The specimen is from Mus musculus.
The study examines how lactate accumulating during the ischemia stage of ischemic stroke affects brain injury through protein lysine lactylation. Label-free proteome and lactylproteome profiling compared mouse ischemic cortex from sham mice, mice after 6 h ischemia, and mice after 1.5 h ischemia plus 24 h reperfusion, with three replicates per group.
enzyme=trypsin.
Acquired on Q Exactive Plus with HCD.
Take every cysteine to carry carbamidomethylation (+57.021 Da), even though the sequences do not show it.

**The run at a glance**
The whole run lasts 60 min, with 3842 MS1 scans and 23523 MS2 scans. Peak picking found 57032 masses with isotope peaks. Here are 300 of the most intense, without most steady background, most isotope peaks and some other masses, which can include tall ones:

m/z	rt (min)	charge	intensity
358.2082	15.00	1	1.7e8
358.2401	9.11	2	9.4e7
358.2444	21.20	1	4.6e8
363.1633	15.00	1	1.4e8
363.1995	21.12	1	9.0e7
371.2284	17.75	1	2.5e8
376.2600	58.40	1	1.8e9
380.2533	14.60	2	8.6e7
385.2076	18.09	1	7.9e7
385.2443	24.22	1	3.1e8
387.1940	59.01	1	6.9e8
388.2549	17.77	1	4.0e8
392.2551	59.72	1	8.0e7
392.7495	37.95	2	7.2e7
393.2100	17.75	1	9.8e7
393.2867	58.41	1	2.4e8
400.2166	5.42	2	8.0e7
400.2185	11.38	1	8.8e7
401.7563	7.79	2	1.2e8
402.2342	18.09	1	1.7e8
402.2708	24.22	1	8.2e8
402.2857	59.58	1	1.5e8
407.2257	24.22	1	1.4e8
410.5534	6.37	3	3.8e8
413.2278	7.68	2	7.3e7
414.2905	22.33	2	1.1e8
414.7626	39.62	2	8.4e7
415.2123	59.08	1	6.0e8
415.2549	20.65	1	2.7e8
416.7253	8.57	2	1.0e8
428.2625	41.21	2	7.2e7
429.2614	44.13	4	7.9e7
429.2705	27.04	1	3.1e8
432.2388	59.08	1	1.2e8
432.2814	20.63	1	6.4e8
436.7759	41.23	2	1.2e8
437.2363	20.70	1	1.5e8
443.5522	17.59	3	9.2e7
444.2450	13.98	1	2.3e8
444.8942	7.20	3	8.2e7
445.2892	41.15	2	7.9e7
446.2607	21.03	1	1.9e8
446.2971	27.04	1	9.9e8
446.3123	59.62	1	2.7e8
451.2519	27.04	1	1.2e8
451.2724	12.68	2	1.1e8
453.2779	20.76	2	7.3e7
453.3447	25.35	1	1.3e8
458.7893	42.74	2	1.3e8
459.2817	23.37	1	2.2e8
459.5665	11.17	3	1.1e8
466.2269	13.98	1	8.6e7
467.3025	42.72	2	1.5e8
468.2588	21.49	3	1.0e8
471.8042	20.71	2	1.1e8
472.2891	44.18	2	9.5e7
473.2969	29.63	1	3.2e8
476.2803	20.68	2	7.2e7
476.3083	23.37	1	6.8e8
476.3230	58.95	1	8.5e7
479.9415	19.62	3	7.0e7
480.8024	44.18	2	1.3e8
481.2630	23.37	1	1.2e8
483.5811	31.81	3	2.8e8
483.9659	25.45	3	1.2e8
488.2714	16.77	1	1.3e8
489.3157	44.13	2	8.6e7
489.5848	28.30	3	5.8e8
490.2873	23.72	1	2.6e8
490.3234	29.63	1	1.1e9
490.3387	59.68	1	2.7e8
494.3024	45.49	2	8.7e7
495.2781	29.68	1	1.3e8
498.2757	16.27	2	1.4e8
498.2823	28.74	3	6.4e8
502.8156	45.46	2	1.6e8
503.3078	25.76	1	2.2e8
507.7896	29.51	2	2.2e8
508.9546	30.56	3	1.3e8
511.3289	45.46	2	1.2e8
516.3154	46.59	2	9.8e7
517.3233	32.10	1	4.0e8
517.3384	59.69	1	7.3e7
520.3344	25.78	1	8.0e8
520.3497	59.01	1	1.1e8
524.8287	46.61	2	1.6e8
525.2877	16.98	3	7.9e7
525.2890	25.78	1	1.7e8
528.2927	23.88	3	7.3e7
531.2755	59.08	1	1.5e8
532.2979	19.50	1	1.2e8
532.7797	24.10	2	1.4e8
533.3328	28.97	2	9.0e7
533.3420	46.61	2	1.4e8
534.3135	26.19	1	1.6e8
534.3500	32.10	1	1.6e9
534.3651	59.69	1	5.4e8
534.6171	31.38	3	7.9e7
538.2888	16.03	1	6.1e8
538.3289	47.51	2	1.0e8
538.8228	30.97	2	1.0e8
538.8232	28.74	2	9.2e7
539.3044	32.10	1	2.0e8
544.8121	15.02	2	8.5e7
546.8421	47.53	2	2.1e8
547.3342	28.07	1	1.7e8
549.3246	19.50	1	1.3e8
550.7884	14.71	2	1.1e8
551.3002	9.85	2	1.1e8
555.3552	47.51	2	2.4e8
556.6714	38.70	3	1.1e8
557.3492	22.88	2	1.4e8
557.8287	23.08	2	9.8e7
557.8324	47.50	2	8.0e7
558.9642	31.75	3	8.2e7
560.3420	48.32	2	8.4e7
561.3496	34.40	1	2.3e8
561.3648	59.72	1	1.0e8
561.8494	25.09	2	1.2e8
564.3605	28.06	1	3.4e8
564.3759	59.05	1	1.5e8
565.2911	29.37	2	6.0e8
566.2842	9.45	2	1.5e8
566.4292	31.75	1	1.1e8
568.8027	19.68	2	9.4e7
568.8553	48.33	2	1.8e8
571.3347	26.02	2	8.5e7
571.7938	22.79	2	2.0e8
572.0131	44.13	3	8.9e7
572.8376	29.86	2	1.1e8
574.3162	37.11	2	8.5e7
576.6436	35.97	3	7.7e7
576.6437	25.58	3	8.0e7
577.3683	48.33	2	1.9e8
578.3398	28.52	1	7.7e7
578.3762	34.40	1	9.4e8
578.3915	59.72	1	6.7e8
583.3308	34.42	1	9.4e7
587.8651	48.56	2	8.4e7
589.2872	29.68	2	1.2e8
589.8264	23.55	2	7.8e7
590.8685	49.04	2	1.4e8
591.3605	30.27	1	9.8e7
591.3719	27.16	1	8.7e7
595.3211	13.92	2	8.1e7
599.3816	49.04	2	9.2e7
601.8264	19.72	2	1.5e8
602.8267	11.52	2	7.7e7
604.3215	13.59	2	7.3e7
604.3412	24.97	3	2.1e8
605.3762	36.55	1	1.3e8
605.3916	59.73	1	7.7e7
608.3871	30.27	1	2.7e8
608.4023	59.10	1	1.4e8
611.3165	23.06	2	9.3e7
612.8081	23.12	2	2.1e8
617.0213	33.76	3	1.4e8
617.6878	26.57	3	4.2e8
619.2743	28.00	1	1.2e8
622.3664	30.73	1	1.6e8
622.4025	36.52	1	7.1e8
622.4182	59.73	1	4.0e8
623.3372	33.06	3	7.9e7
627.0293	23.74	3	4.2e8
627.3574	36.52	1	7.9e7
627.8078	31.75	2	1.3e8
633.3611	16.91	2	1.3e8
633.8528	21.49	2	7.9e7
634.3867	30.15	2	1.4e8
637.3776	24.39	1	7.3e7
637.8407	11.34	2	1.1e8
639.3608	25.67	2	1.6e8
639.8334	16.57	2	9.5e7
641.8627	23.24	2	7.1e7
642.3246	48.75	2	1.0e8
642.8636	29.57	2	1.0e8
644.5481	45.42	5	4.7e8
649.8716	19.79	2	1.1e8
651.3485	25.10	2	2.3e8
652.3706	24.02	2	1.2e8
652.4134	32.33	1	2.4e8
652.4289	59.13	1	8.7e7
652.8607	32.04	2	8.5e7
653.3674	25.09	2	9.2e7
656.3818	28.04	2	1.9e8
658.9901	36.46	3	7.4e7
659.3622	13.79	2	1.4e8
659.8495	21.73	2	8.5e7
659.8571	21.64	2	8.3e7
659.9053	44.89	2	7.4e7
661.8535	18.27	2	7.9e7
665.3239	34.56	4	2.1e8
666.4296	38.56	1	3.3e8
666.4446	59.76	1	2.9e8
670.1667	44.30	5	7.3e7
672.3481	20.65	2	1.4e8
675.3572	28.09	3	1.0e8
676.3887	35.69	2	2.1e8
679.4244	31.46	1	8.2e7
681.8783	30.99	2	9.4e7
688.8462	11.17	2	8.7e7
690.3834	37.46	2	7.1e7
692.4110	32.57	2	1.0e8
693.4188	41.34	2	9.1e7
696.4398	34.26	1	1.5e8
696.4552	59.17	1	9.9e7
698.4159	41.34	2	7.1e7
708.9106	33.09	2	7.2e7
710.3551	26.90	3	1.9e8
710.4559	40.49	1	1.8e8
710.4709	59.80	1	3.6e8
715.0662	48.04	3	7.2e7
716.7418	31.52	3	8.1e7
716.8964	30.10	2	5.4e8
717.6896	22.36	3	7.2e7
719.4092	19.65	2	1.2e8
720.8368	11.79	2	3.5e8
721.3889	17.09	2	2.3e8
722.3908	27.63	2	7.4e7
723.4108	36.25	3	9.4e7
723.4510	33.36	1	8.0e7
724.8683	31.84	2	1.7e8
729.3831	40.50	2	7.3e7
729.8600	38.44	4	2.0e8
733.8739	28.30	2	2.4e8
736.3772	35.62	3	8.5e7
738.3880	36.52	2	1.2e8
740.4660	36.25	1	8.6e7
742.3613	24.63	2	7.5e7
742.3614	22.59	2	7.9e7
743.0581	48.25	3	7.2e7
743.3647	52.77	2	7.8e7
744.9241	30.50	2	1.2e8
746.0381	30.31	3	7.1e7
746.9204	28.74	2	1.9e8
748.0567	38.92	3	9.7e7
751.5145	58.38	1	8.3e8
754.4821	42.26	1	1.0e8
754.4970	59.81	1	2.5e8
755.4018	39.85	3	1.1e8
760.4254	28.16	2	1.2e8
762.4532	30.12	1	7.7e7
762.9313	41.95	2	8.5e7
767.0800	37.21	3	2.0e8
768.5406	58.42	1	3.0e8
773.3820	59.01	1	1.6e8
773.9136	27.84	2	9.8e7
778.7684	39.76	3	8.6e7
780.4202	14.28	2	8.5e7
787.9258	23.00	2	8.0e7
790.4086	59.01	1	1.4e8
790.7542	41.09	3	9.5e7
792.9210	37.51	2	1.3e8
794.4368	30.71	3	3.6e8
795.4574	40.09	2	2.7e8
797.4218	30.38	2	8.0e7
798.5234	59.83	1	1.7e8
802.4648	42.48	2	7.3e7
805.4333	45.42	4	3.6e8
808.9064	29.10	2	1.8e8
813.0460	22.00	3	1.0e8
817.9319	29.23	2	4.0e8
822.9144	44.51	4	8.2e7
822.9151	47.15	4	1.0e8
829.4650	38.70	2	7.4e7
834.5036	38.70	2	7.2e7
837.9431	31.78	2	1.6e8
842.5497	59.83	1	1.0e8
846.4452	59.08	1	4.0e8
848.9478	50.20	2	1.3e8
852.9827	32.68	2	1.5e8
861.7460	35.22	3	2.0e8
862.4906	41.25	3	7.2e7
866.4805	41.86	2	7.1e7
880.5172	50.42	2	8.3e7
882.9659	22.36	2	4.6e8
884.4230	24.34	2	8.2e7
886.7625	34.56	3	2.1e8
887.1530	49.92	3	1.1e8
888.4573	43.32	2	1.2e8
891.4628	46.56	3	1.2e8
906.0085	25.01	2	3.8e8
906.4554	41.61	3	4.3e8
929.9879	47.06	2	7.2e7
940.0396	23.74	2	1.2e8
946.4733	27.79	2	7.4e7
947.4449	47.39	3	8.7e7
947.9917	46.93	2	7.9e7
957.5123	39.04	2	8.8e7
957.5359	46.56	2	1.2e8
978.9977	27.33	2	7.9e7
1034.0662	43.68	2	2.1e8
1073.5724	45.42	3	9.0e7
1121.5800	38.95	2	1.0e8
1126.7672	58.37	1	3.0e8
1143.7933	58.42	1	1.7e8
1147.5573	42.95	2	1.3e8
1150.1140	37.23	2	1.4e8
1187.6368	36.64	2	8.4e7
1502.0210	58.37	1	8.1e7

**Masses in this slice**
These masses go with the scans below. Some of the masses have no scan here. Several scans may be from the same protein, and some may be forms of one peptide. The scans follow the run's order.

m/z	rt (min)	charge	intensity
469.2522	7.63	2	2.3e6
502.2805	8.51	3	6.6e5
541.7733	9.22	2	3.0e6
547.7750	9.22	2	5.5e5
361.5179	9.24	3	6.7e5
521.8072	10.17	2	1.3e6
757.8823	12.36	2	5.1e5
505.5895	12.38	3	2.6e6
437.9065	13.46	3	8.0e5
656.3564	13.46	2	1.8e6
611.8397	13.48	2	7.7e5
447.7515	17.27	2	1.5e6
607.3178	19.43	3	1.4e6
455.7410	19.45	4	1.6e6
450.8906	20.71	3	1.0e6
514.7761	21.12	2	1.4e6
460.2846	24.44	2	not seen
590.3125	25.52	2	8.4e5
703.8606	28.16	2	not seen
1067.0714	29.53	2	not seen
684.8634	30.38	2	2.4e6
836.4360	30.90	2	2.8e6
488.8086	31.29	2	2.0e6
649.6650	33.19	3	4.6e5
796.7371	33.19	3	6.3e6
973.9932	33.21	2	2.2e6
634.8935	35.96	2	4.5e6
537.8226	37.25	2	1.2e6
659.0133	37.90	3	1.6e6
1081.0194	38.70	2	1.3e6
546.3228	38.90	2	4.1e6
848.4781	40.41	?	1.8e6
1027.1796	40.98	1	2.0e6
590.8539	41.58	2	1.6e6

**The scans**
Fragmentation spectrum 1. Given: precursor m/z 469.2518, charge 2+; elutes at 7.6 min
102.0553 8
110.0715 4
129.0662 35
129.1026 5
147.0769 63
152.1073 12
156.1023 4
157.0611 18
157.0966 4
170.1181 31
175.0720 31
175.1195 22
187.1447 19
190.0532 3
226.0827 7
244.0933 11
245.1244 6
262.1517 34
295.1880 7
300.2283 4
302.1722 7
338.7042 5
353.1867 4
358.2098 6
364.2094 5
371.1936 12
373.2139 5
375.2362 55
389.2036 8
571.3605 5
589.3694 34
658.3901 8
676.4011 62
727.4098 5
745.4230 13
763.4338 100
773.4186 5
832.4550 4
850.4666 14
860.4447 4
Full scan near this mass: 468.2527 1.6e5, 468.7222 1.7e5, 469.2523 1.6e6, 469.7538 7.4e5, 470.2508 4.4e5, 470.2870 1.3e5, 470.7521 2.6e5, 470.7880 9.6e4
Sequence: SSSSK[hydroxyisobutyryl]LSR
Certainty: good
Other contenders: n/a
From: Band 4.1-like protein 3 (Epb41l3, Q9WV92)
Peak labels: 147.0769: a2+, 157.0611: b2-H2O+, 175.0720: b2+, 175.1195: y1+, 244.0933: b3-H2O+, 245.1244: y2-NH3+, 262.1517: y2+, 295.1880: y4++, 302.1722: int SK[hydroxyisobutyryl], 338.7042: y5++, 358.2098: y3-NH3+, 371.1936: int SSK[hydroxyisobutyryl]-H2O, 373.2139: y6-H2O++, 375.2362: y3+, 389.2036: int SSK[hydroxyisobutyryl], 571.3605: y4-H2O+, 589.3694: y4+, 658.3901: y5-H2O+, 676.4011: y5+, 745.4230: y6-H2O+, 763.4338: y6+, 832.4550: y7-H2O+, 850.4666: y7+

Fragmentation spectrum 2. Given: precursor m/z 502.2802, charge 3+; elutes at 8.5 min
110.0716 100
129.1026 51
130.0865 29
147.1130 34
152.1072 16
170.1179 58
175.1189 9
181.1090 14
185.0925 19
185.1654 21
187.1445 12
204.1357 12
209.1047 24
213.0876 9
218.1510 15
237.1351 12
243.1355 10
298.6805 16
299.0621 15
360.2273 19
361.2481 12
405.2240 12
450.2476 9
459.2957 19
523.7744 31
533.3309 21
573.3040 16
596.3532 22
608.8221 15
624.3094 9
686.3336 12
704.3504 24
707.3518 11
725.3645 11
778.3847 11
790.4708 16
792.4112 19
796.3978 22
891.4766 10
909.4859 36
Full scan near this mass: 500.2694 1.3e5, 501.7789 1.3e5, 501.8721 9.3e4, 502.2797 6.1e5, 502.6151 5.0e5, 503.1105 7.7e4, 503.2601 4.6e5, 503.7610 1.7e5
Sequence: HAK[hydroxyisobutyryl]SGGTALHVAAAK
Certainty: good
Other contenders: n/a
From: Protein phosphatase 1 regulatory subunit 12A (Ppp1r12a, Q9DBR7)
Peak labels: 110.0716: Imm-H, 129.1026: y1-H2O+, 130.0865: y1-NH3+, 147.1130: y1+, 181.1090: a2+, 209.1047: b2+, 218.1510: y2+, 237.1351: int HV, 298.6805: y6++, 360.2273: y4+, 405.2240: b3-H2O+, 459.2957: y5+, 523.7744: b10++, 573.3040: b11++, 596.3532: y6+, 608.8221: b12++, 624.3094: b6+, 707.3518: b7-H2O+, 725.3645: b7+, 778.3847: b8-H2O+, 796.3978: b8+, 891.4766: b9-H2O+, 909.4859: b9+

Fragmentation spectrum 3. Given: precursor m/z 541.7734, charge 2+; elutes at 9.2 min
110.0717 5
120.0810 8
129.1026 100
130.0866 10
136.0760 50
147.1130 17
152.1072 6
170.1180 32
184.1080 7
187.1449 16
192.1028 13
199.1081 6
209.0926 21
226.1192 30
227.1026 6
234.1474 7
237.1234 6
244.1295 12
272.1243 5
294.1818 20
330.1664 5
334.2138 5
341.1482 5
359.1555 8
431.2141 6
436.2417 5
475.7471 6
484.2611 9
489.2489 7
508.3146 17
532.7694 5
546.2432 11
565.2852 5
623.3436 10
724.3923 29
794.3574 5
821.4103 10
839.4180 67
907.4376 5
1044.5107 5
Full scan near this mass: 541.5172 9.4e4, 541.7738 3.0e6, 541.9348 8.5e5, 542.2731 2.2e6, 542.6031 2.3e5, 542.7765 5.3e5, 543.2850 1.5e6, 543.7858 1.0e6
Sequence: DKDTDK[hydroxyisobutyryl]FK
Certainty: good
Other contenders: n/a
From: Eukaryotic translation initiation factor 4H (Eif4h, Q9WUK2)
Peak labels: 120.0810: Imm-F, 129.1026: y1-H2O+, 130.0866: y1-NH3+, 147.1130: y1+, 226.1192: b2-H2O+, 227.1026: b2-NH3+, 244.1295: b2+, 294.1818: y2+, 330.1664: int DK[hydroxyisobutyryl], 341.1482: b3-H2O+, 359.1555: b3+, 431.2141: int TDK[hydroxyisobutyryl], 475.7471: y7-NH3++, 484.2611: y7++, 508.3146: y3+, 532.7694: precursor-H2O++, 546.2432: int DTDK[hydroxyisobutyryl], 623.3436: y4+, 724.3923: y5+, 821.4103: y6-H2O+, 839.4180: y6+

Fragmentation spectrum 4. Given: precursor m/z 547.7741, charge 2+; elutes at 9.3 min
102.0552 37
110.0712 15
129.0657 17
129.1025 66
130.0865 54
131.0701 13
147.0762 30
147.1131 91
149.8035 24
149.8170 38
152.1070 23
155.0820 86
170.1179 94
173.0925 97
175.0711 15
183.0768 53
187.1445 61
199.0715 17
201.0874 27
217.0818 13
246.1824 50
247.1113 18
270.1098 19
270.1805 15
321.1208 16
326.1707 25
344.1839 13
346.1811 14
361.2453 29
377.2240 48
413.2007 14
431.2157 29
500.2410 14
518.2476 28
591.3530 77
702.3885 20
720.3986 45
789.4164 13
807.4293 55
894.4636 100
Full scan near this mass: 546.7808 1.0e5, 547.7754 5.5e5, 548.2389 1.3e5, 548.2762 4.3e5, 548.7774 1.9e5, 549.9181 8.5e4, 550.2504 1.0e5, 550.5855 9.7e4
Sequence: EASSEK[hydroxyisobutyryl]MVK
Certainty: good
Other contenders: n/a
From: Sickle tail protein (Skt, A2AQ25)
Peak labels: 102.0552: a1+, 129.1025: y1-H2O+, 130.0865: y1-NH3+, 147.0762: int SS-CO, 147.1131: y1+, 173.0925: a2+, 175.0711: int SS, 183.0768: b2-H2O+, 199.0715: int SE-H2O, 201.0874: b2+, 217.0818: int SE, 246.1824: y2+, 270.1098: b3-H2O+, 326.1707: int EK[hydroxyisobutyryl]-H2O, 344.1839: int EK[hydroxyisobutyryl], 346.1811: int K[hydroxyisobutyryl]M, 377.2240: y3+, 431.2157: int SEK[hydroxyisobutyryl], 518.2476: int SSEK[hydroxyisobutyryl], 591.3530: y4+, 702.3885: y5-H2O+, 720.3986: y5+, 789.4164: y6-H2O+, 807.4293: y6+, 894.4636: y7+

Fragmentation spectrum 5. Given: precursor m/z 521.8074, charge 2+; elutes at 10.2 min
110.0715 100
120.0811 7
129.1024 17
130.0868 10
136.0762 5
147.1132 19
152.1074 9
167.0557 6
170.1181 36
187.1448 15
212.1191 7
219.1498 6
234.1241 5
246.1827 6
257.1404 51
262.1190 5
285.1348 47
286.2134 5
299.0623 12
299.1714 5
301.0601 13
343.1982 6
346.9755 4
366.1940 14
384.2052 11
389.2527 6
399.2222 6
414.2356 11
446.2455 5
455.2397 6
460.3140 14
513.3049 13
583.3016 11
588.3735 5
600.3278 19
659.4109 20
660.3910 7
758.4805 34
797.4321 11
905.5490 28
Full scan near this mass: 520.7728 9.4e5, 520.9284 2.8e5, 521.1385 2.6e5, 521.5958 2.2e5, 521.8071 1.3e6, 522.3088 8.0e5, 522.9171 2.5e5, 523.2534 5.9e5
Sequence: HFVAQK[hydroxyisobutyryl]VK
Certainty: good
Other contenders: n/a
From: Phosphatidylinositol 5-phosphate 4-kinase type-2 alpha (Pip4k2a, O70172)
Peak labels: 110.0715: Imm-H, 120.0811: Imm-F, 129.1024: y1-H2O+, 130.0868: y1-NH3+, 147.1132: y1+, 246.1827: y2+, 257.1404: a2+, 285.1348: b2+, 299.1714: int VAQ, 343.1982: int QK[hydroxyisobutyryl], 366.1940: b3-H2O+, 384.2052: b3+, 399.2222: b6++, 414.2356: int AQK[hydroxyisobutyryl], 455.2397: b4+, 460.3140: y3+, 513.3049: int VAQK[hydroxyisobutyryl], 583.3016: b5+, 588.3735: y4+, 659.4109: y5+, 758.4805: y6+, 797.4321: b6+, 905.5490: y7+

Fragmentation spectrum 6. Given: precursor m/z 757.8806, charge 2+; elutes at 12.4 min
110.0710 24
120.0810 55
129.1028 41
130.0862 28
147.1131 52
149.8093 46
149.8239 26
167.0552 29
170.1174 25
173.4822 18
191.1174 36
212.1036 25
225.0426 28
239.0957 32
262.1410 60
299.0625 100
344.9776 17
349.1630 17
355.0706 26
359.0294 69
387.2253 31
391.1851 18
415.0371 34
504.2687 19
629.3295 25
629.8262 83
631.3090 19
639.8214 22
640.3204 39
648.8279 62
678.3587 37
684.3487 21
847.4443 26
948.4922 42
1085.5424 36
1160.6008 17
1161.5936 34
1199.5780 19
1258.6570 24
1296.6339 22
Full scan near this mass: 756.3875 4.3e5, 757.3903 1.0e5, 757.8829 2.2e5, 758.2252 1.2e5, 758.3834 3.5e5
Sequence: FAPNHTK[hydroxyisobutyryl]ELEDK
Certainty: good
Other contenders: n/a
From: Band 4.1-like protein 3 (Epb41l3, Q9WV92)
Peak labels: 110.0710: Imm-H, 120.0810: Imm-F, 129.1028: y1-H2O+, 130.0862: y1-NH3+, 147.1131: y1+, 191.1174: a2+, 212.1036: int PN, 262.1410: y2+, 349.1630: int PNH, 391.1851: y3+, 504.2687: y4+, 639.8214: y10-H2O++, 640.3204: y10-NH3++, 648.8279: y10++, 684.3487: y11++, 847.4443: y6+, 948.4922: y7+, 1085.5424: y8+, 1296.6339: y10+

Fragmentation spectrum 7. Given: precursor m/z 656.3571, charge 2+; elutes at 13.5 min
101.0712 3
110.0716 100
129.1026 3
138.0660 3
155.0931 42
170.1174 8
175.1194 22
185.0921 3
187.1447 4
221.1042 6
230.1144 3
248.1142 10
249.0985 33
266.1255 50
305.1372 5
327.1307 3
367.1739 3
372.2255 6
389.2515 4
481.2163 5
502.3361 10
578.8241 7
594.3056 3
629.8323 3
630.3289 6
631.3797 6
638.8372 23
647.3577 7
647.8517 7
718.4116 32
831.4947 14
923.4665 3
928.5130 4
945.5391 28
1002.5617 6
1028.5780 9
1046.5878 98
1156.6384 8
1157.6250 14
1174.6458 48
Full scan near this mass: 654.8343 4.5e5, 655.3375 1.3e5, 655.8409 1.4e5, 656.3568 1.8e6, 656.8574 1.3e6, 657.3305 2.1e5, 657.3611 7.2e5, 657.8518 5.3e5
Sequence: HQTNISELK[hydroxyisobutyryl]R
Certainty: good
Other contenders: n/a
From: Band 4.1-like protein 3 (Epb41l3, Q9WV92)
Peak labels: 101.0712: Imm-Q, 110.0716: Imm-H, 175.1194: y1+, 230.1144: int QT, 248.1142: b2-H2O+, 249.0985: b2-NH3+, 266.1255: b2+, 367.1739: b3+, 372.2255: y2-NH3+, 389.2515: y2+, 481.2163: b4+, 502.3361: y3+, 578.8241: y9-H2O++, 594.3056: b5+, 631.3797: y4+, 718.4116: y5+, 831.4947: y6+, 923.4665: b8+, 928.5130: y7-NH3+, 945.5391: y7+, 1028.5780: y8-H2O+, 1046.5878: y8+, 1156.6384: y9-H2O+, 1157.6250: y9-NH3+, 1174.6458: y9+

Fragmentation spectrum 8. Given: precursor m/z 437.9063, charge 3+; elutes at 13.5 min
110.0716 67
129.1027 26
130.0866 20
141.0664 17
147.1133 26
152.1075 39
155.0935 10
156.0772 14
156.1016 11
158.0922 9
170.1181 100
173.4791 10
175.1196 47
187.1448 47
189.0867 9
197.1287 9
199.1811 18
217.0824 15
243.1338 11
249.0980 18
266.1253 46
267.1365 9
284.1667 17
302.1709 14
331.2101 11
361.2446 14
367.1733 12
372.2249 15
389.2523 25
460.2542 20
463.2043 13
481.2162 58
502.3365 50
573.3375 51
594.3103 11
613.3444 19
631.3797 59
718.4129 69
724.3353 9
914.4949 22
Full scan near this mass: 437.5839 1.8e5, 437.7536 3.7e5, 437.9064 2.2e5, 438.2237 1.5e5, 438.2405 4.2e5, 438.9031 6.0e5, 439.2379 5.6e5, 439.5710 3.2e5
The same neutral mass as scan 7, in a different charge state and at about the same time. The peaks in common include that scan's b2+, b3+, b4+, y1+, y2+, y3+, y4+ and y5+.
Sequence: HQTNISELK[hydroxyisobutyryl]R
Certainty: good
Other contenders: n/a
From: Band 4.1-like protein 3 (Epb41l3, Q9WV92)
Peak labels: 110.0716: Imm-H, 158.0922: y1-NH3+, 175.1196: y1+, 189.0867: int SE-CO, 217.0824: int SE, 243.1338: int EL, 249.0980: b2-NH3+, 266.1253: b2+, 367.1733: b3+, 372.2249: y2-NH3+, 389.2523: y2+, 463.2043: b4-H2O+, 481.2162: b4+, 502.3365: y3+, 631.3797: y4+, 718.4129: y5+

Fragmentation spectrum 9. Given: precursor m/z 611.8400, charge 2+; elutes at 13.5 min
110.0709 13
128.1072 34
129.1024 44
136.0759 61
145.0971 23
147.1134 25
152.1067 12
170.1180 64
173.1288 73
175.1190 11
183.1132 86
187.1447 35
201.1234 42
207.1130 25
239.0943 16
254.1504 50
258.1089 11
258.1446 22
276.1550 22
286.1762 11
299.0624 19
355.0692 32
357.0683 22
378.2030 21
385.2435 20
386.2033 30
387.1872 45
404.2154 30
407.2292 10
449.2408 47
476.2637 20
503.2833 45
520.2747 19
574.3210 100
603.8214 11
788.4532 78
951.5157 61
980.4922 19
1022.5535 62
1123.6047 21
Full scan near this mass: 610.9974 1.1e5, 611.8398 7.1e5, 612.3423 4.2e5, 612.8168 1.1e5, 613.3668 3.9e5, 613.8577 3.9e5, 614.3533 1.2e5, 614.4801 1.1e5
Sequence: VTAYK[hydroxyisobutyryl]AVQEK
Certainty: good
Other contenders: n/a
From: Thyroid hormone receptor-associated protein 3 (Thrap3, Q569Z6)
Peak labels: 129.1024: y1-H2O+, 136.0759: Imm-Y, 147.1134: y1+, 173.1288: a2+, 183.1132: b2-H2O+, 201.1234: b2+, 254.1504: b3-H2O+, 258.1089: int QE, 258.1446: y2-H2O+, 276.1550: y2+, 286.1762: int K[hydroxyisobutyryl]A, 378.2030: int YK[hydroxyisobutyryl], 385.2435: int K[hydroxyisobutyryl]AV, 386.2033: y3-H2O+, 387.1872: y3-NH3+, 404.2154: y3+, 449.2408: int AYK[hydroxyisobutyryl], 476.2637: y7++, 503.2833: y4+, 520.2747: int AYK[hydroxyisobutyryl]A, 574.3210: y5+, 788.4532: y6+, 951.5157: y7+, 1022.5535: y8+, 1123.6047: y9+

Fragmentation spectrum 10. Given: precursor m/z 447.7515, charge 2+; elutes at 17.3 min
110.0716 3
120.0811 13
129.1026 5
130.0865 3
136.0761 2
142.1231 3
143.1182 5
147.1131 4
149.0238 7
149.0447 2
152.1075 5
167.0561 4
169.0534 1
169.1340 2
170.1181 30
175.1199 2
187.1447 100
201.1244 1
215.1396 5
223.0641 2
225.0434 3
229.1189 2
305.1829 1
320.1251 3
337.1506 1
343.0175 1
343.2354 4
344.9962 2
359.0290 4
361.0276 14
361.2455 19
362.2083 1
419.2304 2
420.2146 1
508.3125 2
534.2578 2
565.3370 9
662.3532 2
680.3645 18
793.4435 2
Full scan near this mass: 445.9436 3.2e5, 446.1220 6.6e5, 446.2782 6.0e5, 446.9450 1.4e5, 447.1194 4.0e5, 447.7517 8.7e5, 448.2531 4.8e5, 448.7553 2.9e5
Sequence: TLDGFK[hydroxyisobutyryl]K
Certainty: good
Other contenders: n/a
From: Protein disulfide-isomerase (P4hb, P09103)
Peak labels: 120.0811: Imm-F, 129.1026: y1-H2O+, 130.0865: y1-NH3+, 147.1131: y1+, 187.1447: a2+, 201.1244: int LD-CO, 215.1396: b2+, 229.1189: int LD, 320.1251: int DGF, 343.2354: y2-H2O+, 361.2455: y2+, 362.2083: int FK[hydroxyisobutyryl], 419.2304: int GFK[hydroxyisobutyryl], 508.3125: y3+, 534.2578: b5+, 565.3370: y4+, 662.3532: y5-H2O+, 680.3645: y5+, 793.4435: y6+

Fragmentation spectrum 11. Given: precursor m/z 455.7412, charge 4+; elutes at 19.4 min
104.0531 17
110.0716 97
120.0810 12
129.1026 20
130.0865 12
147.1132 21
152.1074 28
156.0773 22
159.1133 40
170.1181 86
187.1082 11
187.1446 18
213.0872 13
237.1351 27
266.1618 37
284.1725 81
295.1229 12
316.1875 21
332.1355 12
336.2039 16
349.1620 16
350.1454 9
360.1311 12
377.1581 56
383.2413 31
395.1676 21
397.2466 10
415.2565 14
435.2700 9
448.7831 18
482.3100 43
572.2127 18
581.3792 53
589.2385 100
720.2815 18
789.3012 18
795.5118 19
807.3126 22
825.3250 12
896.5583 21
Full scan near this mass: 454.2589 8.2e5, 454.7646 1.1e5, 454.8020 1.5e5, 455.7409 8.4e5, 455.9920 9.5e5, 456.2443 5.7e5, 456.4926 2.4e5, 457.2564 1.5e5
Sequence: EQHPDMSVTK[hydroxyisobutyryl]VVVHK
Certainty: good
Other contenders: n/a
From: Band 4.1-like protein 3 (Epb41l3, Q9WV92)
Peak labels: 104.0531: Imm-M, 110.0716: Imm-H, 129.1026: y1-H2O+, 130.0865: y1-NH3+, 147.1132: y1+, 159.1133: int SV-CO, 187.1082: int SV, 213.0872: int PD, 237.1351: int VH, 266.1618: y2-H2O+, 284.1725: y2+, 295.1229: b5-H2O++, 316.1875: int TK[hydroxyisobutyryl], 336.2039: int VVH, 350.1454: int HPD, 377.1581: b3-H2O+, 383.2413: y3+, 395.1676: b3+, 397.2466: int VTK[hydroxyisobutyryl]-H2O, 415.2565: int VTK[hydroxyisobutyryl], 435.2700: int VVVH, 448.7831: y7++, 482.3100: y4+, 581.3792: y5+, 589.2385: b5-H2O+, 720.2815: b6-H2O+, 795.5118: y6+, 807.3126: b7-H2O+, 825.3250: b7+, 896.5583: y7+

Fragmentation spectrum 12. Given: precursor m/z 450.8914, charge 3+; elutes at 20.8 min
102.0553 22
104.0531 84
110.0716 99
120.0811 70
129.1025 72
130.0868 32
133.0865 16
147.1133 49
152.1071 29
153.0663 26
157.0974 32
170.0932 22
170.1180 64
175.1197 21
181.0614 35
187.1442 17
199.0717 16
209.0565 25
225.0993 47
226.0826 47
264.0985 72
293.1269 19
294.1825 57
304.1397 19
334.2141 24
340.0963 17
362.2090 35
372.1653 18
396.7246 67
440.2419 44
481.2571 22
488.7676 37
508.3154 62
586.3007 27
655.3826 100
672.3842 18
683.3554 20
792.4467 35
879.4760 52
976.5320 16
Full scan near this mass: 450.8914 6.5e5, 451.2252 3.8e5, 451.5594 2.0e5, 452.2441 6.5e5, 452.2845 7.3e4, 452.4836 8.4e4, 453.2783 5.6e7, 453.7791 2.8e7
Sequence: ENMPSHFK[hydroxyisobutyryl]FK
Certainty: good
Other contenders: n/a
From: Phosphatidylinositol 5-phosphate 4-kinase type-2 alpha (Pip4k2a, O70172)
Peak labels: 102.0553: a1+, 104.0531: Imm-M, 110.0716: Imm-H, 120.0811: Imm-F, 129.1025: y1-H2O+, 130.0868: y1-NH3+, 147.1133: y1+, 225.0993: int SH, 226.0826: b2-H2O+, 294.1825: y2+, 334.2141: int FK[hydroxyisobutyryl]-CO, 362.2090: int FK[hydroxyisobutyryl], 372.1653: int SHF, 396.7246: y5++, 440.2419: y6++, 488.7676: y7++, 508.3154: y3+, 586.3007: int SHFK[hydroxyisobutyryl], 655.3826: y4+, 683.3554: int PSHFK[hydroxyisobutyryl], 792.4467: y5+, 879.4760: y6+, 976.5320: y7+

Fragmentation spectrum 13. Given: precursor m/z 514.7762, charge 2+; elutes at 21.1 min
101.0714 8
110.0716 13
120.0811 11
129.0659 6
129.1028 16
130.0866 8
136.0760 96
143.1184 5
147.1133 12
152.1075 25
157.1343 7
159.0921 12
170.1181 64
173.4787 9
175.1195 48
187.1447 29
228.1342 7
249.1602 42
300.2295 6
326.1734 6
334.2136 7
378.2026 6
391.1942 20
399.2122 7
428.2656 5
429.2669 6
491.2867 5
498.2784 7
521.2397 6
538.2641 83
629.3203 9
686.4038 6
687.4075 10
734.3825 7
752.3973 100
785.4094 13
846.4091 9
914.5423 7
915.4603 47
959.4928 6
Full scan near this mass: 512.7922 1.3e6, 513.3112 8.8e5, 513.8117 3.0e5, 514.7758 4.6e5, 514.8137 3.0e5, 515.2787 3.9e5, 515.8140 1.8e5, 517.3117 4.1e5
Sequence: LYK[hydroxyisobutyryl]FTDR
Certainty: good
Other contenders: n/a
From: Serine hydrolase RBBP9 (Rbbp9, O88851)
Peak labels: 120.0811: Imm-F, 136.0760: Imm-Y, 175.1195: y1+, 249.1602: a2+, 378.2026: int YK[hydroxyisobutyryl], 391.1942: y3+, 491.2867: b3+, 521.2397: y4-NH3+, 538.2641: y4+, 734.3825: y5-H2O+, 752.3973: y5+, 915.4603: y6+

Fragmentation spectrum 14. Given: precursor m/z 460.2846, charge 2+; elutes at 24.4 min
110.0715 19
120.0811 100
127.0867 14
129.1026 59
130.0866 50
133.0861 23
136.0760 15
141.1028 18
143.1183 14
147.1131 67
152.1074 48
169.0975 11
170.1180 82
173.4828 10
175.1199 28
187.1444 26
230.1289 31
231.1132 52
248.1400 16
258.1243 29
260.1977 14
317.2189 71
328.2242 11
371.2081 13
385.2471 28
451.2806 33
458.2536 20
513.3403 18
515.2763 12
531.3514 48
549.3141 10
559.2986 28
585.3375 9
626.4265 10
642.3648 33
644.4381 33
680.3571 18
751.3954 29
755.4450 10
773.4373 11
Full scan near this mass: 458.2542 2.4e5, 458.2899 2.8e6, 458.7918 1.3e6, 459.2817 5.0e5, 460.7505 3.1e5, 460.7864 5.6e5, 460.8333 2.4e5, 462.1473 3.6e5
Sequence: QFLK[hydroxyisobutyryl]GLK
Certainty: good
Other contenders: n/a
From: Vacuolar protein sorting-associated protein 45 (Vps45, P97390)
Peak labels: 120.0811: Imm-F, 129.1026: y1-H2O+, 130.0866: y1-NH3+, 147.1131: y1+, 248.1400: a2+, 258.1243: b2-H2O+, 260.1977: y2+, 317.2189: y3+, 328.2242: int LK[hydroxyisobutyryl], 371.2081: b3-H2O+, 385.2471: int LK[hydroxyisobutyryl]G, 451.2806: precursor-H2O++, 513.3403: y4-H2O+, 531.3514: y4+, 585.3375: b4-H2O+, 642.3648: b5-H2O+, 644.4381: y5+, 755.4450: b6-H2O+

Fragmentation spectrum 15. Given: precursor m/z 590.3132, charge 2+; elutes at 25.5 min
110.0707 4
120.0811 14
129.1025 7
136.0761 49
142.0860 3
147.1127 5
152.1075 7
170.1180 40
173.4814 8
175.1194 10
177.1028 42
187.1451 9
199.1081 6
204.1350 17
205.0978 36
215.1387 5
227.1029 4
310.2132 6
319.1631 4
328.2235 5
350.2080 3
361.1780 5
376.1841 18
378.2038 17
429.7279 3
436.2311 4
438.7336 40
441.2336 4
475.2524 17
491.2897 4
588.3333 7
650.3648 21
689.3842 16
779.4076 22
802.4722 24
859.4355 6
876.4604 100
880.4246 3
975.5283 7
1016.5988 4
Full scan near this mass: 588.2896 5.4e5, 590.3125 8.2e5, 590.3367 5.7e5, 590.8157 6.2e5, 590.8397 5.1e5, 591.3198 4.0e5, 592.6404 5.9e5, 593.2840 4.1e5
Sequence: GFVPEK[hydroxyisobutyryl]NFR
Certainty: good
Other contenders: n/a
From: Thyroid hormone receptor-associated protein 3 (Thrap3, Q569Z6)
Peak labels: 120.0811: Imm-F, 175.1194: y1+, 177.1028: a2+, 199.1081: int PE-CO, 205.0978: b2+, 227.1029: int PE, 436.2311: y3+, 438.7336: y6++, 441.2336: int PEK[hydroxyisobutyryl], 650.3648: y4+, 779.4076: y5+, 859.4355: y6-NH3+, 876.4604: y6+, 975.5283: y7+

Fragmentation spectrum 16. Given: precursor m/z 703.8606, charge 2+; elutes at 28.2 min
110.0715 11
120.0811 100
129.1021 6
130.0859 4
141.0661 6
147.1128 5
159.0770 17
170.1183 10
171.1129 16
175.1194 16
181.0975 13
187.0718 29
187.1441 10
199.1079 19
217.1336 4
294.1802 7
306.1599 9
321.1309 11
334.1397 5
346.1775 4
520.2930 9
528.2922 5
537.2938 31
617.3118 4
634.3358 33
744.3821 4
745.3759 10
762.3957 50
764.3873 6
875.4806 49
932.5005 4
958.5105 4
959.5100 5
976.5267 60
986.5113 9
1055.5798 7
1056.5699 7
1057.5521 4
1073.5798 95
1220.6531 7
Sequence: GEFPTLQNK[hydroxyisobutyryl]MR
Certainty: good
Other contenders: n/a
From: Sickle tail protein (Skt, A2AQ25)
Peak labels: 120.0811: Imm-F, 159.0770: a2+, 171.1129: int PT-CO, 175.1194: y1+, 181.0975: int PT-H2O, 187.0718: b2+, 199.1079: int PT, 306.1599: y2+, 334.1397: b3+, 346.1775: int K[hydroxyisobutyryl]M, 520.2930: y3+, 528.2922: y8-H2O++, 537.2938: y8++, 617.3118: y4-NH3+, 634.3358: y4+, 762.3957: y5+, 875.4806: y6+, 958.5105: y7-H2O+, 976.5267: y7+, 1073.5798: y8+, 1220.6531: y9+

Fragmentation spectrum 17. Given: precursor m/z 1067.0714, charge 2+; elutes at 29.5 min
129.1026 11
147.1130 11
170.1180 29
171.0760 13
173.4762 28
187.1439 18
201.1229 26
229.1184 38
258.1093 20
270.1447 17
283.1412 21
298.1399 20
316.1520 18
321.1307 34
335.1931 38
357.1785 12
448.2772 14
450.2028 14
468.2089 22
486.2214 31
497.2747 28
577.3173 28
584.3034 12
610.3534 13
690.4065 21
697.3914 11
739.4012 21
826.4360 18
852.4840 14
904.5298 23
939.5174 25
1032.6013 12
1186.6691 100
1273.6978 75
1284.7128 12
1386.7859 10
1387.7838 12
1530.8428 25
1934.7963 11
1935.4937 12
Sequence: VESTSVGSISPGGAK[hydroxyisobutyryl]LEISTK
Certainty: good
Other contenders: n/a
From: Band 4.1-like protein 3 (Epb41l3, Q9WV92)
Peak labels: 129.1026: y1-H2O+, 147.1130: y1+, 201.1229: a2+, 229.1184: b2+, 283.1412: int PGGA, 298.1399: b3-H2O+, 316.1520: b3+, 335.1931: y3+, 448.2772: y4+, 486.2214: b5-H2O+, 497.2747: int PGGAK[hydroxyisobutyryl], 577.3173: y5+, 610.3534: int PGGAK[hydroxyisobutyryl]L, 690.4065: y6+, 904.5298: y7+, 1032.6013: y9+, 1186.6691: y11+, 1273.6978: y12+, 1386.7859: y13+, 1387.7838: y13+ isotope, 1530.8428: y15+

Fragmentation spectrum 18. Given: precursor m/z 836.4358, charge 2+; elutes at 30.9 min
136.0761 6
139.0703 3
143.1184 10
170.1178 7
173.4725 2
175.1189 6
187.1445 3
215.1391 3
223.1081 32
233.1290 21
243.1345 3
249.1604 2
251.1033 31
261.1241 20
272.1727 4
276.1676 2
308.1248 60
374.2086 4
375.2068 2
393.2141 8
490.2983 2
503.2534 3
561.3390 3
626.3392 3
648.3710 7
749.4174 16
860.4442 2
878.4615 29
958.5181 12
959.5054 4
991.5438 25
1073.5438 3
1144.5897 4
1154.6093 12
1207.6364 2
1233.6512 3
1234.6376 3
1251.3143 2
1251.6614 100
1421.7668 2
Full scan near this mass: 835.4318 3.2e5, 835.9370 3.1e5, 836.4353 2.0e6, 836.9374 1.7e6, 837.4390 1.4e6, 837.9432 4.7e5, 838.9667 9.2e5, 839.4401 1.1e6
Sequence: SYGIPYIETSAK[hydroxyisobutyryl]TR
Certainty: good
Other contenders: n/a
From: GTPase HRas (Hras, Q61411)
Peak labels: 136.0761: Imm-Y, 175.1189: y1+, 215.1391: int IE-CO, 223.1081: a2+, 233.1290: int PY-CO, 243.1345: int IE, 251.1033: b2+, 261.1241: int PY, 276.1676: y2+, 308.1248: b3+, 374.2086: int IPY, 490.2983: y3+, 503.2534: int PYIE, 561.3390: y4+, 626.3392: y10++, 648.3710: y5+, 749.4174: y6+, 860.4442: y7-H2O+, 878.4615: y7+, 991.5438: y8+, 1154.6093: y9+, 1233.6512: y10-H2O+, 1234.6376: y10-NH3+, 1251.6614: y10+, 1421.7668: y12+

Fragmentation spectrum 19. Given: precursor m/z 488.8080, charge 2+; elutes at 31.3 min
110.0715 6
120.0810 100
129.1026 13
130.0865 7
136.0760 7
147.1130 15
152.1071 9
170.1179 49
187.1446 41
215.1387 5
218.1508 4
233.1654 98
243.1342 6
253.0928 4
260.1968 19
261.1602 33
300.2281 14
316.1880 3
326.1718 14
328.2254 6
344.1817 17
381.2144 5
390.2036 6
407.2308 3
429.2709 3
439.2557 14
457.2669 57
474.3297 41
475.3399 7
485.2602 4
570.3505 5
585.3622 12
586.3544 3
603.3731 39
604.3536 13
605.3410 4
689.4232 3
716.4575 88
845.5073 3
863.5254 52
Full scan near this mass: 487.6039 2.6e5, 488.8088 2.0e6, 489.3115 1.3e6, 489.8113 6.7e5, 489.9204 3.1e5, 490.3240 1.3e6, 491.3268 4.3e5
Sequence: IFLEK[hydroxyisobutyryl]LK
Certainty: good
Other contenders: n/a
From: Phosphatidylinositol 5-phosphate 4-kinase type-2 alpha (Pip4k2a, O70172)
Peak labels: 120.0810: Imm-F, 129.1026: y1-H2O+, 130.0865: y1-NH3+, 147.1130: y1+, 215.1387: int LE-CO, 233.1654: a2+, 243.1342: int LE, 260.1968: y2+, 261.1602: b2+, 300.2281: int K[hydroxyisobutyryl]L-CO, 316.1880: int EK[hydroxyisobutyryl]-CO, 326.1718: int EK[hydroxyisobutyryl]-H2O, 328.2254: int K[hydroxyisobutyryl]L, 344.1817: int EK[hydroxyisobutyryl], 390.2036: int FLE, 439.2557: int LEK[hydroxyisobutyryl]-H2O, 457.2669: int LEK[hydroxyisobutyryl], 474.3297: y3+, 570.3505: int LEK[hydroxyisobutyryl]L, 585.3622: y4-H2O+, 603.3731: y4+, 716.4575: y5+, 845.5073: y6-H2O+, 863.5254: y6+

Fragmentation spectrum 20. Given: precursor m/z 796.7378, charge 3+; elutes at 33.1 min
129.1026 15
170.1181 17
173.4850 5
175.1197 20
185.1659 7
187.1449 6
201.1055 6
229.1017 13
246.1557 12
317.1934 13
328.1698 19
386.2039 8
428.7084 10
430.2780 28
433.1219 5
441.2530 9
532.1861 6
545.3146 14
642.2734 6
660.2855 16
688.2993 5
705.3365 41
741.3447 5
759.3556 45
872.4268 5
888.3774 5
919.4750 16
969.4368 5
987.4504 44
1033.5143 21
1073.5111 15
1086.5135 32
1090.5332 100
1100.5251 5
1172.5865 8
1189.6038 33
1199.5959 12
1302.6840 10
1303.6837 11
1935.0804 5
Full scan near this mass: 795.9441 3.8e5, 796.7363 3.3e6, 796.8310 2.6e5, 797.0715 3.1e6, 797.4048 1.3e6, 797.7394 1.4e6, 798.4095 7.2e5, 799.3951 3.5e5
Sequence: VKDSDDVPMVLVGNK[hydroxyisobutyryl]CDLAAR
Certainty: good
Other contenders: n/a
From: GTPase HRas (Hras, Q61411)
Peak labels: 175.1197: y1+, 201.1055: int PM-CO, 229.1017: int PM, 246.1557: y2+, 317.1934: y3+, 328.1698: int VPM, 386.2039: int GNK[hydroxyisobutyryl], 428.7084: b8++, 430.2780: y4+, 433.1219: int DSDD, 441.2530: int PMVL, 545.3146: y5+, 642.2734: b6-H2O+, 660.2855: b6+, 705.3365: y6+, 741.3447: b7-H2O+, 759.3556: b7+, 919.4750: y7+, 969.4368: b9-H2O+, 987.4504: b9+, 1033.5143: y8+, 1073.5111: y9-NH3+, 1086.5135: b10+, 1090.5332: y9+, 1172.5865: y10-NH3+, 1189.6038: y10+, 1199.5959: b11+, 1302.6840: y11+, 1303.6837: y11+ isotope

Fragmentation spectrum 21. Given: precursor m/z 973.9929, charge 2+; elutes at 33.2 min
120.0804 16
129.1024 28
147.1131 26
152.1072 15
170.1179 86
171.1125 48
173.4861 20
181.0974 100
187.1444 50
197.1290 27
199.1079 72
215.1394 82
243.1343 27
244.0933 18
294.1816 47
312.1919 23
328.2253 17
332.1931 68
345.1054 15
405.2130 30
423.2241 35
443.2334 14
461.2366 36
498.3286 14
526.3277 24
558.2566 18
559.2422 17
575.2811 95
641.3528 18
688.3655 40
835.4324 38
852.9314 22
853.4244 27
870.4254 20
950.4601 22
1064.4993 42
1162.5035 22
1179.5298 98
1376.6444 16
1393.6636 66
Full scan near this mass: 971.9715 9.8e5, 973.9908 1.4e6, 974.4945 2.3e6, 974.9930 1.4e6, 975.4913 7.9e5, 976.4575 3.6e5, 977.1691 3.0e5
Sequence: ELPTLK[hydroxyisobutyryl]DNDFINEGQK
Certainty: good
Other contenders: n/a
From: Phosphatidylinositol 5-phosphate 4-kinase type-2 alpha (Pip4k2a, O70172)
Peak labels: 120.0804: Imm-F, 129.1024: y1-H2O+, 147.1131: y1+, 171.1125: int PT-CO, 181.0974: int PT-H2O, 199.1079: int PT, 215.1394: a2+, 243.1343: b2+, 244.0933: int NE, 312.1919: a3+, 328.2253: int LK[hydroxyisobutyryl], 332.1931: y3+, 345.1054: int DND, 423.2241: b4-H2O+, 461.2366: y4+, 526.3277: int PTLK[hydroxyisobutyryl], 558.2566: y5-NH3+, 575.2811: y5+, 641.3528: int PTLK[hydroxyisobutyryl]D, 688.3655: y6+, 835.4324: y7+, 852.9314: y14++, 950.4601: y8+, 1064.4993: y9+, 1162.5035: y10-NH3+, 1179.5298: y10+, 1376.6444: y11-NH3+, 1393.6636: y11+

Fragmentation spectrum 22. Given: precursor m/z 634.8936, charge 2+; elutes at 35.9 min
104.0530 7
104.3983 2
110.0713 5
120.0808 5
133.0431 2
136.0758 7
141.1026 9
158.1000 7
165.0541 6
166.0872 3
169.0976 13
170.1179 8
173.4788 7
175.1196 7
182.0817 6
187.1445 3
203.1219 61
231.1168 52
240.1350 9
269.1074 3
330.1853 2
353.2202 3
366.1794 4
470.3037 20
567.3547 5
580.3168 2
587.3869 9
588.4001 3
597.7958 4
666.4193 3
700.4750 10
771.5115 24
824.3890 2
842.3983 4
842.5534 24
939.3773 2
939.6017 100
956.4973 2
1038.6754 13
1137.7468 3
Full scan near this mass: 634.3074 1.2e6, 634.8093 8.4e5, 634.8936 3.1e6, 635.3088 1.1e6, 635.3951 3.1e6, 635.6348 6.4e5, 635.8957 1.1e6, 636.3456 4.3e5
Sequence: MVVPAALK[hydroxyisobutyryl]VVR
Certainty: good
Other contenders: n/a
From: Large ribosomal subunit protein uL13 (Rpl13a, P19253)
Peak labels: 104.0530: Imm-M, 141.1026: int PA-CO, 169.0976: int PA, 175.1196: y1+, 203.1219: a2+, 231.1168: b2+, 240.1350: int PAA, 330.1853: b3+, 353.2202: int PAAL, 470.3037: y8++, 567.3547: int PAALK[hydroxyisobutyryl], 587.3869: y4+, 666.4193: int PAALK[hydroxyisobutyryl]V, 700.4750: y5+, 771.5115: y6+, 842.5534: y7+, 939.6017: y8+, 1038.6754: y9+, 1137.7468: y10+

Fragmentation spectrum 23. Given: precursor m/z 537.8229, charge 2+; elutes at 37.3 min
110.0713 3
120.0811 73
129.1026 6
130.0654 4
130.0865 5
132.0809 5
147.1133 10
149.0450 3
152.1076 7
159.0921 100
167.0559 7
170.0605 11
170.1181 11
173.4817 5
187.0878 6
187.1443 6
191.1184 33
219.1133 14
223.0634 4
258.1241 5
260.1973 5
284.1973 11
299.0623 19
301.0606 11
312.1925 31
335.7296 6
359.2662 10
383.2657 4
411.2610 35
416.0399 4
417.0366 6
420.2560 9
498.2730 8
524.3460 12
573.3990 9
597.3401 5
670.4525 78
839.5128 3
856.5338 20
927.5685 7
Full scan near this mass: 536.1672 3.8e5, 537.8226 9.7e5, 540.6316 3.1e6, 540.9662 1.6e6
Sequence: FAWPK[hydroxyisobutyryl]VLK
Certainty: good
Other contenders: n/a
From: Band 4.1-like protein 3 (Epb41l3, Q9WV92)
Peak labels: 120.0811: Imm-F, 129.1026: y1-H2O+, 130.0865: y1-NH3+, 147.1133: y1+, 159.0921: Imm-W, 191.1184: a2+, 219.1133: b2+, 258.1241: int AW, 260.1973: y2+, 284.1973: int PK[hydroxyisobutyryl]-CO, 312.1925: int PK[hydroxyisobutyryl], 335.7296: y5++, 359.2662: y3+, 411.2610: int PK[hydroxyisobutyryl]V, 420.2560: y6-NH3++, 498.2730: int WPK[hydroxyisobutyryl], 524.3460: int PK[hydroxyisobutyryl]VL, 573.3990: y4+, 597.3401: int WPK[hydroxyisobutyryl]V, 670.4525: y5+, 839.5128: y6-NH3+, 856.5338: y6+, 927.5685: y7+

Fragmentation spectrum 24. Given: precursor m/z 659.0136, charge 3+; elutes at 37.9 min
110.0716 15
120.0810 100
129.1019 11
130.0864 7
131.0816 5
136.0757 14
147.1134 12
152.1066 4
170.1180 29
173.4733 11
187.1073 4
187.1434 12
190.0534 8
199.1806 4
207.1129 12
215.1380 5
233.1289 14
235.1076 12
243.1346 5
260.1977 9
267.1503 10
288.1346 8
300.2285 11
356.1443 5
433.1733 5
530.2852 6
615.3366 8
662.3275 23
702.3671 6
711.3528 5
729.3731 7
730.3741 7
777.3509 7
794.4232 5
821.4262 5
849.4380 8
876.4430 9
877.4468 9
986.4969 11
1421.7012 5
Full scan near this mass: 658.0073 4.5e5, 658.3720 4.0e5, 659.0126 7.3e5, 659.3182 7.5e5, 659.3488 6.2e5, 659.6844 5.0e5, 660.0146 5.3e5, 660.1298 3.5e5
Sequence: FSVNLDVK[hydroxyisobutyryl]HFSPEELK
Certainty: fair
Other contenders: n/a
From: Alpha-crystallin B chain (Cryab, P23927), if the peptide is right
Peak labels: 110.0716: Imm-H, 120.0810: Imm-F, 129.1019: y1-H2O+, 130.0864: y1-NH3+, 147.1134: y1+, 187.1073: int SV, 207.1129: a2+, 215.1380: int EL-CO, 235.1076: b2+, 243.1346: int EL, 260.1977: y2+, 356.1443: int PEE, 615.3366: y5+, 702.3671: y6+, 729.3731: b12++, 821.4262: y13++, 849.4380: y7+, 986.4969: y8+

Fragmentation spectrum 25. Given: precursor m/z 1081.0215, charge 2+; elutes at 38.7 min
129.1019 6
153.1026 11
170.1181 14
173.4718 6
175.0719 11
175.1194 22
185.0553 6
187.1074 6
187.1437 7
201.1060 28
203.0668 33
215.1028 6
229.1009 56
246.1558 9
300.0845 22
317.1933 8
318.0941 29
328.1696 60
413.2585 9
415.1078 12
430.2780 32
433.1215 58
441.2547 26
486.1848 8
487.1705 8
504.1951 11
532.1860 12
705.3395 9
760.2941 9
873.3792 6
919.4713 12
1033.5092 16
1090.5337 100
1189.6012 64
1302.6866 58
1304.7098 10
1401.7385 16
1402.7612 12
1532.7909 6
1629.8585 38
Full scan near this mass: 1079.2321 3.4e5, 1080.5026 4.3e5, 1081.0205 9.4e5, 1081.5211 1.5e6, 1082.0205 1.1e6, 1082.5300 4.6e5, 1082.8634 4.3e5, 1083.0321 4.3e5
Against scan 20, this peptide measures about 227.16 Da lighter. Shared peaks include scan 20's y3+, y4+, y6+, y7+, y8+, y9+, y10+ and y11+. Moved by the same mass: scan 20's b6+ to 433.1215 (b4+ here), b7+ to 532.1860 (b5+ here), b9+ to 760.2941 (b7+ here).
Sequence: DSDDVPMVLVGNK[hydroxyisobutyryl]CDLAAR
Certainty: good
Other contenders: n/a
From: GTPase HRas (Hras, Q61411)
Peak labels: 175.0719: a2+, 175.1194: y1+, 185.0553: b2-H2O+, 187.1074: int DV-CO, 201.1060: int PM-CO, 203.0668: b2+, 215.1028: int DV, 229.1009: int PM, 246.1558: y2+, 300.0845: b3-H2O+, 317.1933: y3+, 318.0941: b3+, 328.1696: int VPM, 413.2585: y4-NH3+, 415.1078: b4-H2O+, 430.2780: y4+, 433.1215: b4+, 441.2547: int PMVL, 504.1951: a5+, 532.1860: b5+, 705.3395: y6+, 760.2941: b7+, 919.4713: y7+, 1033.5092: y8+, 1090.5337: y9+, 1189.6012: y10+, 1302.6866: y11+, 1401.7385: y12+, 1532.7909: y13+, 1629.8585: y14+

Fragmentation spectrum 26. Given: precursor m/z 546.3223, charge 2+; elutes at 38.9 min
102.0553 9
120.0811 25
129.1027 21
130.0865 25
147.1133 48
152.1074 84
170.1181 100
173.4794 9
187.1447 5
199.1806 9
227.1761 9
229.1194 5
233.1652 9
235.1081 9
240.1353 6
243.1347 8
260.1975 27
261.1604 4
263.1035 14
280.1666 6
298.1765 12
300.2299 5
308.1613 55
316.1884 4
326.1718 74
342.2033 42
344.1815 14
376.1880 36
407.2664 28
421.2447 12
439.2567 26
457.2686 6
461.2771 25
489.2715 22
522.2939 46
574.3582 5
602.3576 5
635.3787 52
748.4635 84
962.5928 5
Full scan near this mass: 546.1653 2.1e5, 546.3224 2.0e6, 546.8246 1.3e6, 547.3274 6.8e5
Sequence: EK[hydroxyisobutyryl]LLDFIK
Certainty: good
Other contenders: n/a
From: Protein disulfide-isomerase (P4hb, P09103)
Peak labels: 102.0553: a1+, 120.0811: Imm-F, 129.1027: y1-H2O+, 130.0865: y1-NH3+, 147.1133: y1+, 199.1806: int LL-CO, 227.1761: int LL, 229.1194: int LD, 233.1652: int FI-CO, 235.1081: int DF-CO, 260.1975: y2+, 261.1604: int FI, 263.1035: int DF, 316.1884: a2+, 326.1718: b2-H2O+, 342.2033: int LLD, 344.1815: b2+, 376.1880: int LDF, 407.2664: y3+, 439.2567: b3-H2O+, 457.2686: b3+, 489.2715: int LLDF, 522.2939: y4+, 635.3787: y5+, 748.4635: y6+, 962.5928: y7+

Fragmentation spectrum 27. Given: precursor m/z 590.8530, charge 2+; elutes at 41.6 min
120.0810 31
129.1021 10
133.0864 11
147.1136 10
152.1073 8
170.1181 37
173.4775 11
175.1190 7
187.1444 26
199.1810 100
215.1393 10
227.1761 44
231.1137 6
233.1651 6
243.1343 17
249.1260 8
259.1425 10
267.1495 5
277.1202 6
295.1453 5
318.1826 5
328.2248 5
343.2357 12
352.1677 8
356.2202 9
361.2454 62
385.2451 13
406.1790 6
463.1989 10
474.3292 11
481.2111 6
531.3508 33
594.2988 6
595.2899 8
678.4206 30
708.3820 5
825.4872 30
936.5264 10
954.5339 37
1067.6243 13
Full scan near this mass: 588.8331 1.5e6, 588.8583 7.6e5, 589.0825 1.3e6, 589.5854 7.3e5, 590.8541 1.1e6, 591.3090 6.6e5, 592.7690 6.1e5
Sequence: ILEFFGLK[hydroxyisobutyryl]K
Certainty: good
Other contenders: n/a
From: Protein disulfide-isomerase (P4hb, P09103)
Peak labels: 120.0810: Imm-F, 129.1021: y1-H2O+, 147.1136: y1+, 199.1810: a2+, 215.1393: int LE-CO, 227.1761: b2+, 243.1343: int LE, 249.1260: int EF-CO, 267.1495: int FF-CO, 277.1202: int EF, 295.1453: int FF, 318.1826: int FGL, 328.2248: a3+, 343.2357: y2-H2O+, 352.1677: int FFG, 356.2202: b3+, 361.2454: y2+, 385.2451: int GLK[hydroxyisobutyryl], 474.3292: y3+, 481.2111: int EFFG, 531.3508: y4+, 678.4206: y5+, 825.4872: y6+, 936.5264: y7-H2O+, 954.5339: y7+, 1067.6243: y8+

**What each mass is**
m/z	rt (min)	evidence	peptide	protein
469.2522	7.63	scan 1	SSSSK[hydroxyisobutyryl]LSR	Epb41l3
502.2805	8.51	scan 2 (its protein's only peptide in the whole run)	HAK[hydroxyisobutyryl]SGGTALHVAAAK	Ppp1r12a (rests on one peptide)
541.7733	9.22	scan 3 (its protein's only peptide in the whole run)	DKDTDK[hydroxyisobutyryl]FK	Eif4h (rests on one peptide)
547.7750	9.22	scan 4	EASSEK[hydroxyisobutyryl]MVK	Skt
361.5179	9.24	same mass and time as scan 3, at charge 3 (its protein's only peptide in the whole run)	DKDTDK[hydroxyisobutyryl]FK	Eif4h (rests on one peptide)
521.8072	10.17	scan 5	HFVAQK[hydroxyisobutyryl]VK	Pip4k2a
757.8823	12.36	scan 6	FAPNHTK[hydroxyisobutyryl]ELEDK	Epb41l3
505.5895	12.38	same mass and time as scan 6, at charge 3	FAPNHTK[hydroxyisobutyryl]ELEDK	Epb41l3
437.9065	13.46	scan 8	HQTNISELK[hydroxyisobutyryl]R	Epb41l3
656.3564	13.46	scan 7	HQTNISELK[hydroxyisobutyryl]R	Epb41l3
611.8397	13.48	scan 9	VTAYK[hydroxyisobutyryl]AVQEK	Thrap3
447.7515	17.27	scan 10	TLDGFK[hydroxyisobutyryl]K	P4hb
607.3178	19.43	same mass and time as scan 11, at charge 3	EQHPDMSVTK[hydroxyisobutyryl]VVVHK	Epb41l3
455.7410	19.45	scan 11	EQHPDMSVTK[hydroxyisobutyryl]VVVHK	Epb41l3
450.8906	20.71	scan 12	ENMPSHFK[hydroxyisobutyryl]FK	Pip4k2a
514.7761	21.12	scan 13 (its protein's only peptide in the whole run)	LYK[hydroxyisobutyryl]FTDR	Rbbp9 (rests on one peptide)
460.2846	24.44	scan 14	QFLK[hydroxyisobutyryl]GLK	Vps45
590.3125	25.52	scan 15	GFVPEK[hydroxyisobutyryl]NFR	Thrap3
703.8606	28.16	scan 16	GEFPTLQNK[hydroxyisobutyryl]MR	Skt
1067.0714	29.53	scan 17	VESTSVGSISPGGAK[hydroxyisobutyryl]LEISTK	Epb41l3
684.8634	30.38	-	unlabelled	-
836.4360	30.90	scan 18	SYGIPYIETSAK[hydroxyisobutyryl]TR	Hras
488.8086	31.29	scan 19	IFLEK[hydroxyisobutyryl]LK	Pip4k2a
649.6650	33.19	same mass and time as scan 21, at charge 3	ELPTLK[hydroxyisobutyryl]DNDFINEGQK	Pip4k2a
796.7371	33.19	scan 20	VKDSDDVPMVLVGNK[hydroxyisobutyryl]CDLAAR	Hras
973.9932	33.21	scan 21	ELPTLK[hydroxyisobutyryl]DNDFINEGQK	Pip4k2a
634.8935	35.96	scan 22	MVVPAALK[hydroxyisobutyryl]VVR	Rpl13a
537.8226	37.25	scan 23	FAWPK[hydroxyisobutyryl]VLK	Epb41l3
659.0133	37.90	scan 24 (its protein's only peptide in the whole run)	FSVNLDVK[hydroxyisobutyryl]HFSPEELK (uncertain)	Cryab, if the peptide is right (rests on one peptide)
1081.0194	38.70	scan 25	DSDDVPMVLVGNK[hydroxyisobutyryl]CDLAAR	Hras
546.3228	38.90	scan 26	EK[hydroxyisobutyryl]LLDFIK	P4hb
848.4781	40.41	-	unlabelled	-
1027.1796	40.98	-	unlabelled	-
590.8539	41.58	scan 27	ILEFFGLK[hydroxyisobutyryl]K	P4hb

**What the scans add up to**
- Scans 1, 6, 7, 8, 11, 17 and 23: 6 peptides of Band 4.1-like protein 3 (Epb41l3, Q9WV92). These scans cover residues 99-106, 263-274, 340-347, 570-579, 795-815 and 904-918 of its 929 residues.
- Scans 4 and 16: 2 peptides of Sickle tail protein (Skt, A2AQ25). These scans cover residues 592-600 and 770-780 of its 1946 residues.
- Scans 5, 12, 19 and 21: 4 peptides of Phosphatidylinositol 5-phosphate 4-kinase type-2 alpha (Pip4k2a, O70172). These scans cover residues 22-29, 82-91, 229-244 and 254-260 of its 405 residues.
- Scans 9 and 15: 2 peptides of Thyroid hormone receptor-associated protein 3 (Thrap3, Q569Z6). These scans cover residues 511-529 of its 951 residues.
- Scans 10, 26 and 27: 3 peptides of Protein disulfide-isomerase (P4hb, P09103). These scans cover residues 225-232, 303-311 and 464-470 of its 509 residues.
- Scans 18, 20 and 25: 3 peptides of GTPase HRas (Hras, Q61411). These scans cover residues 103-123 and 136-149 of its 189 residues.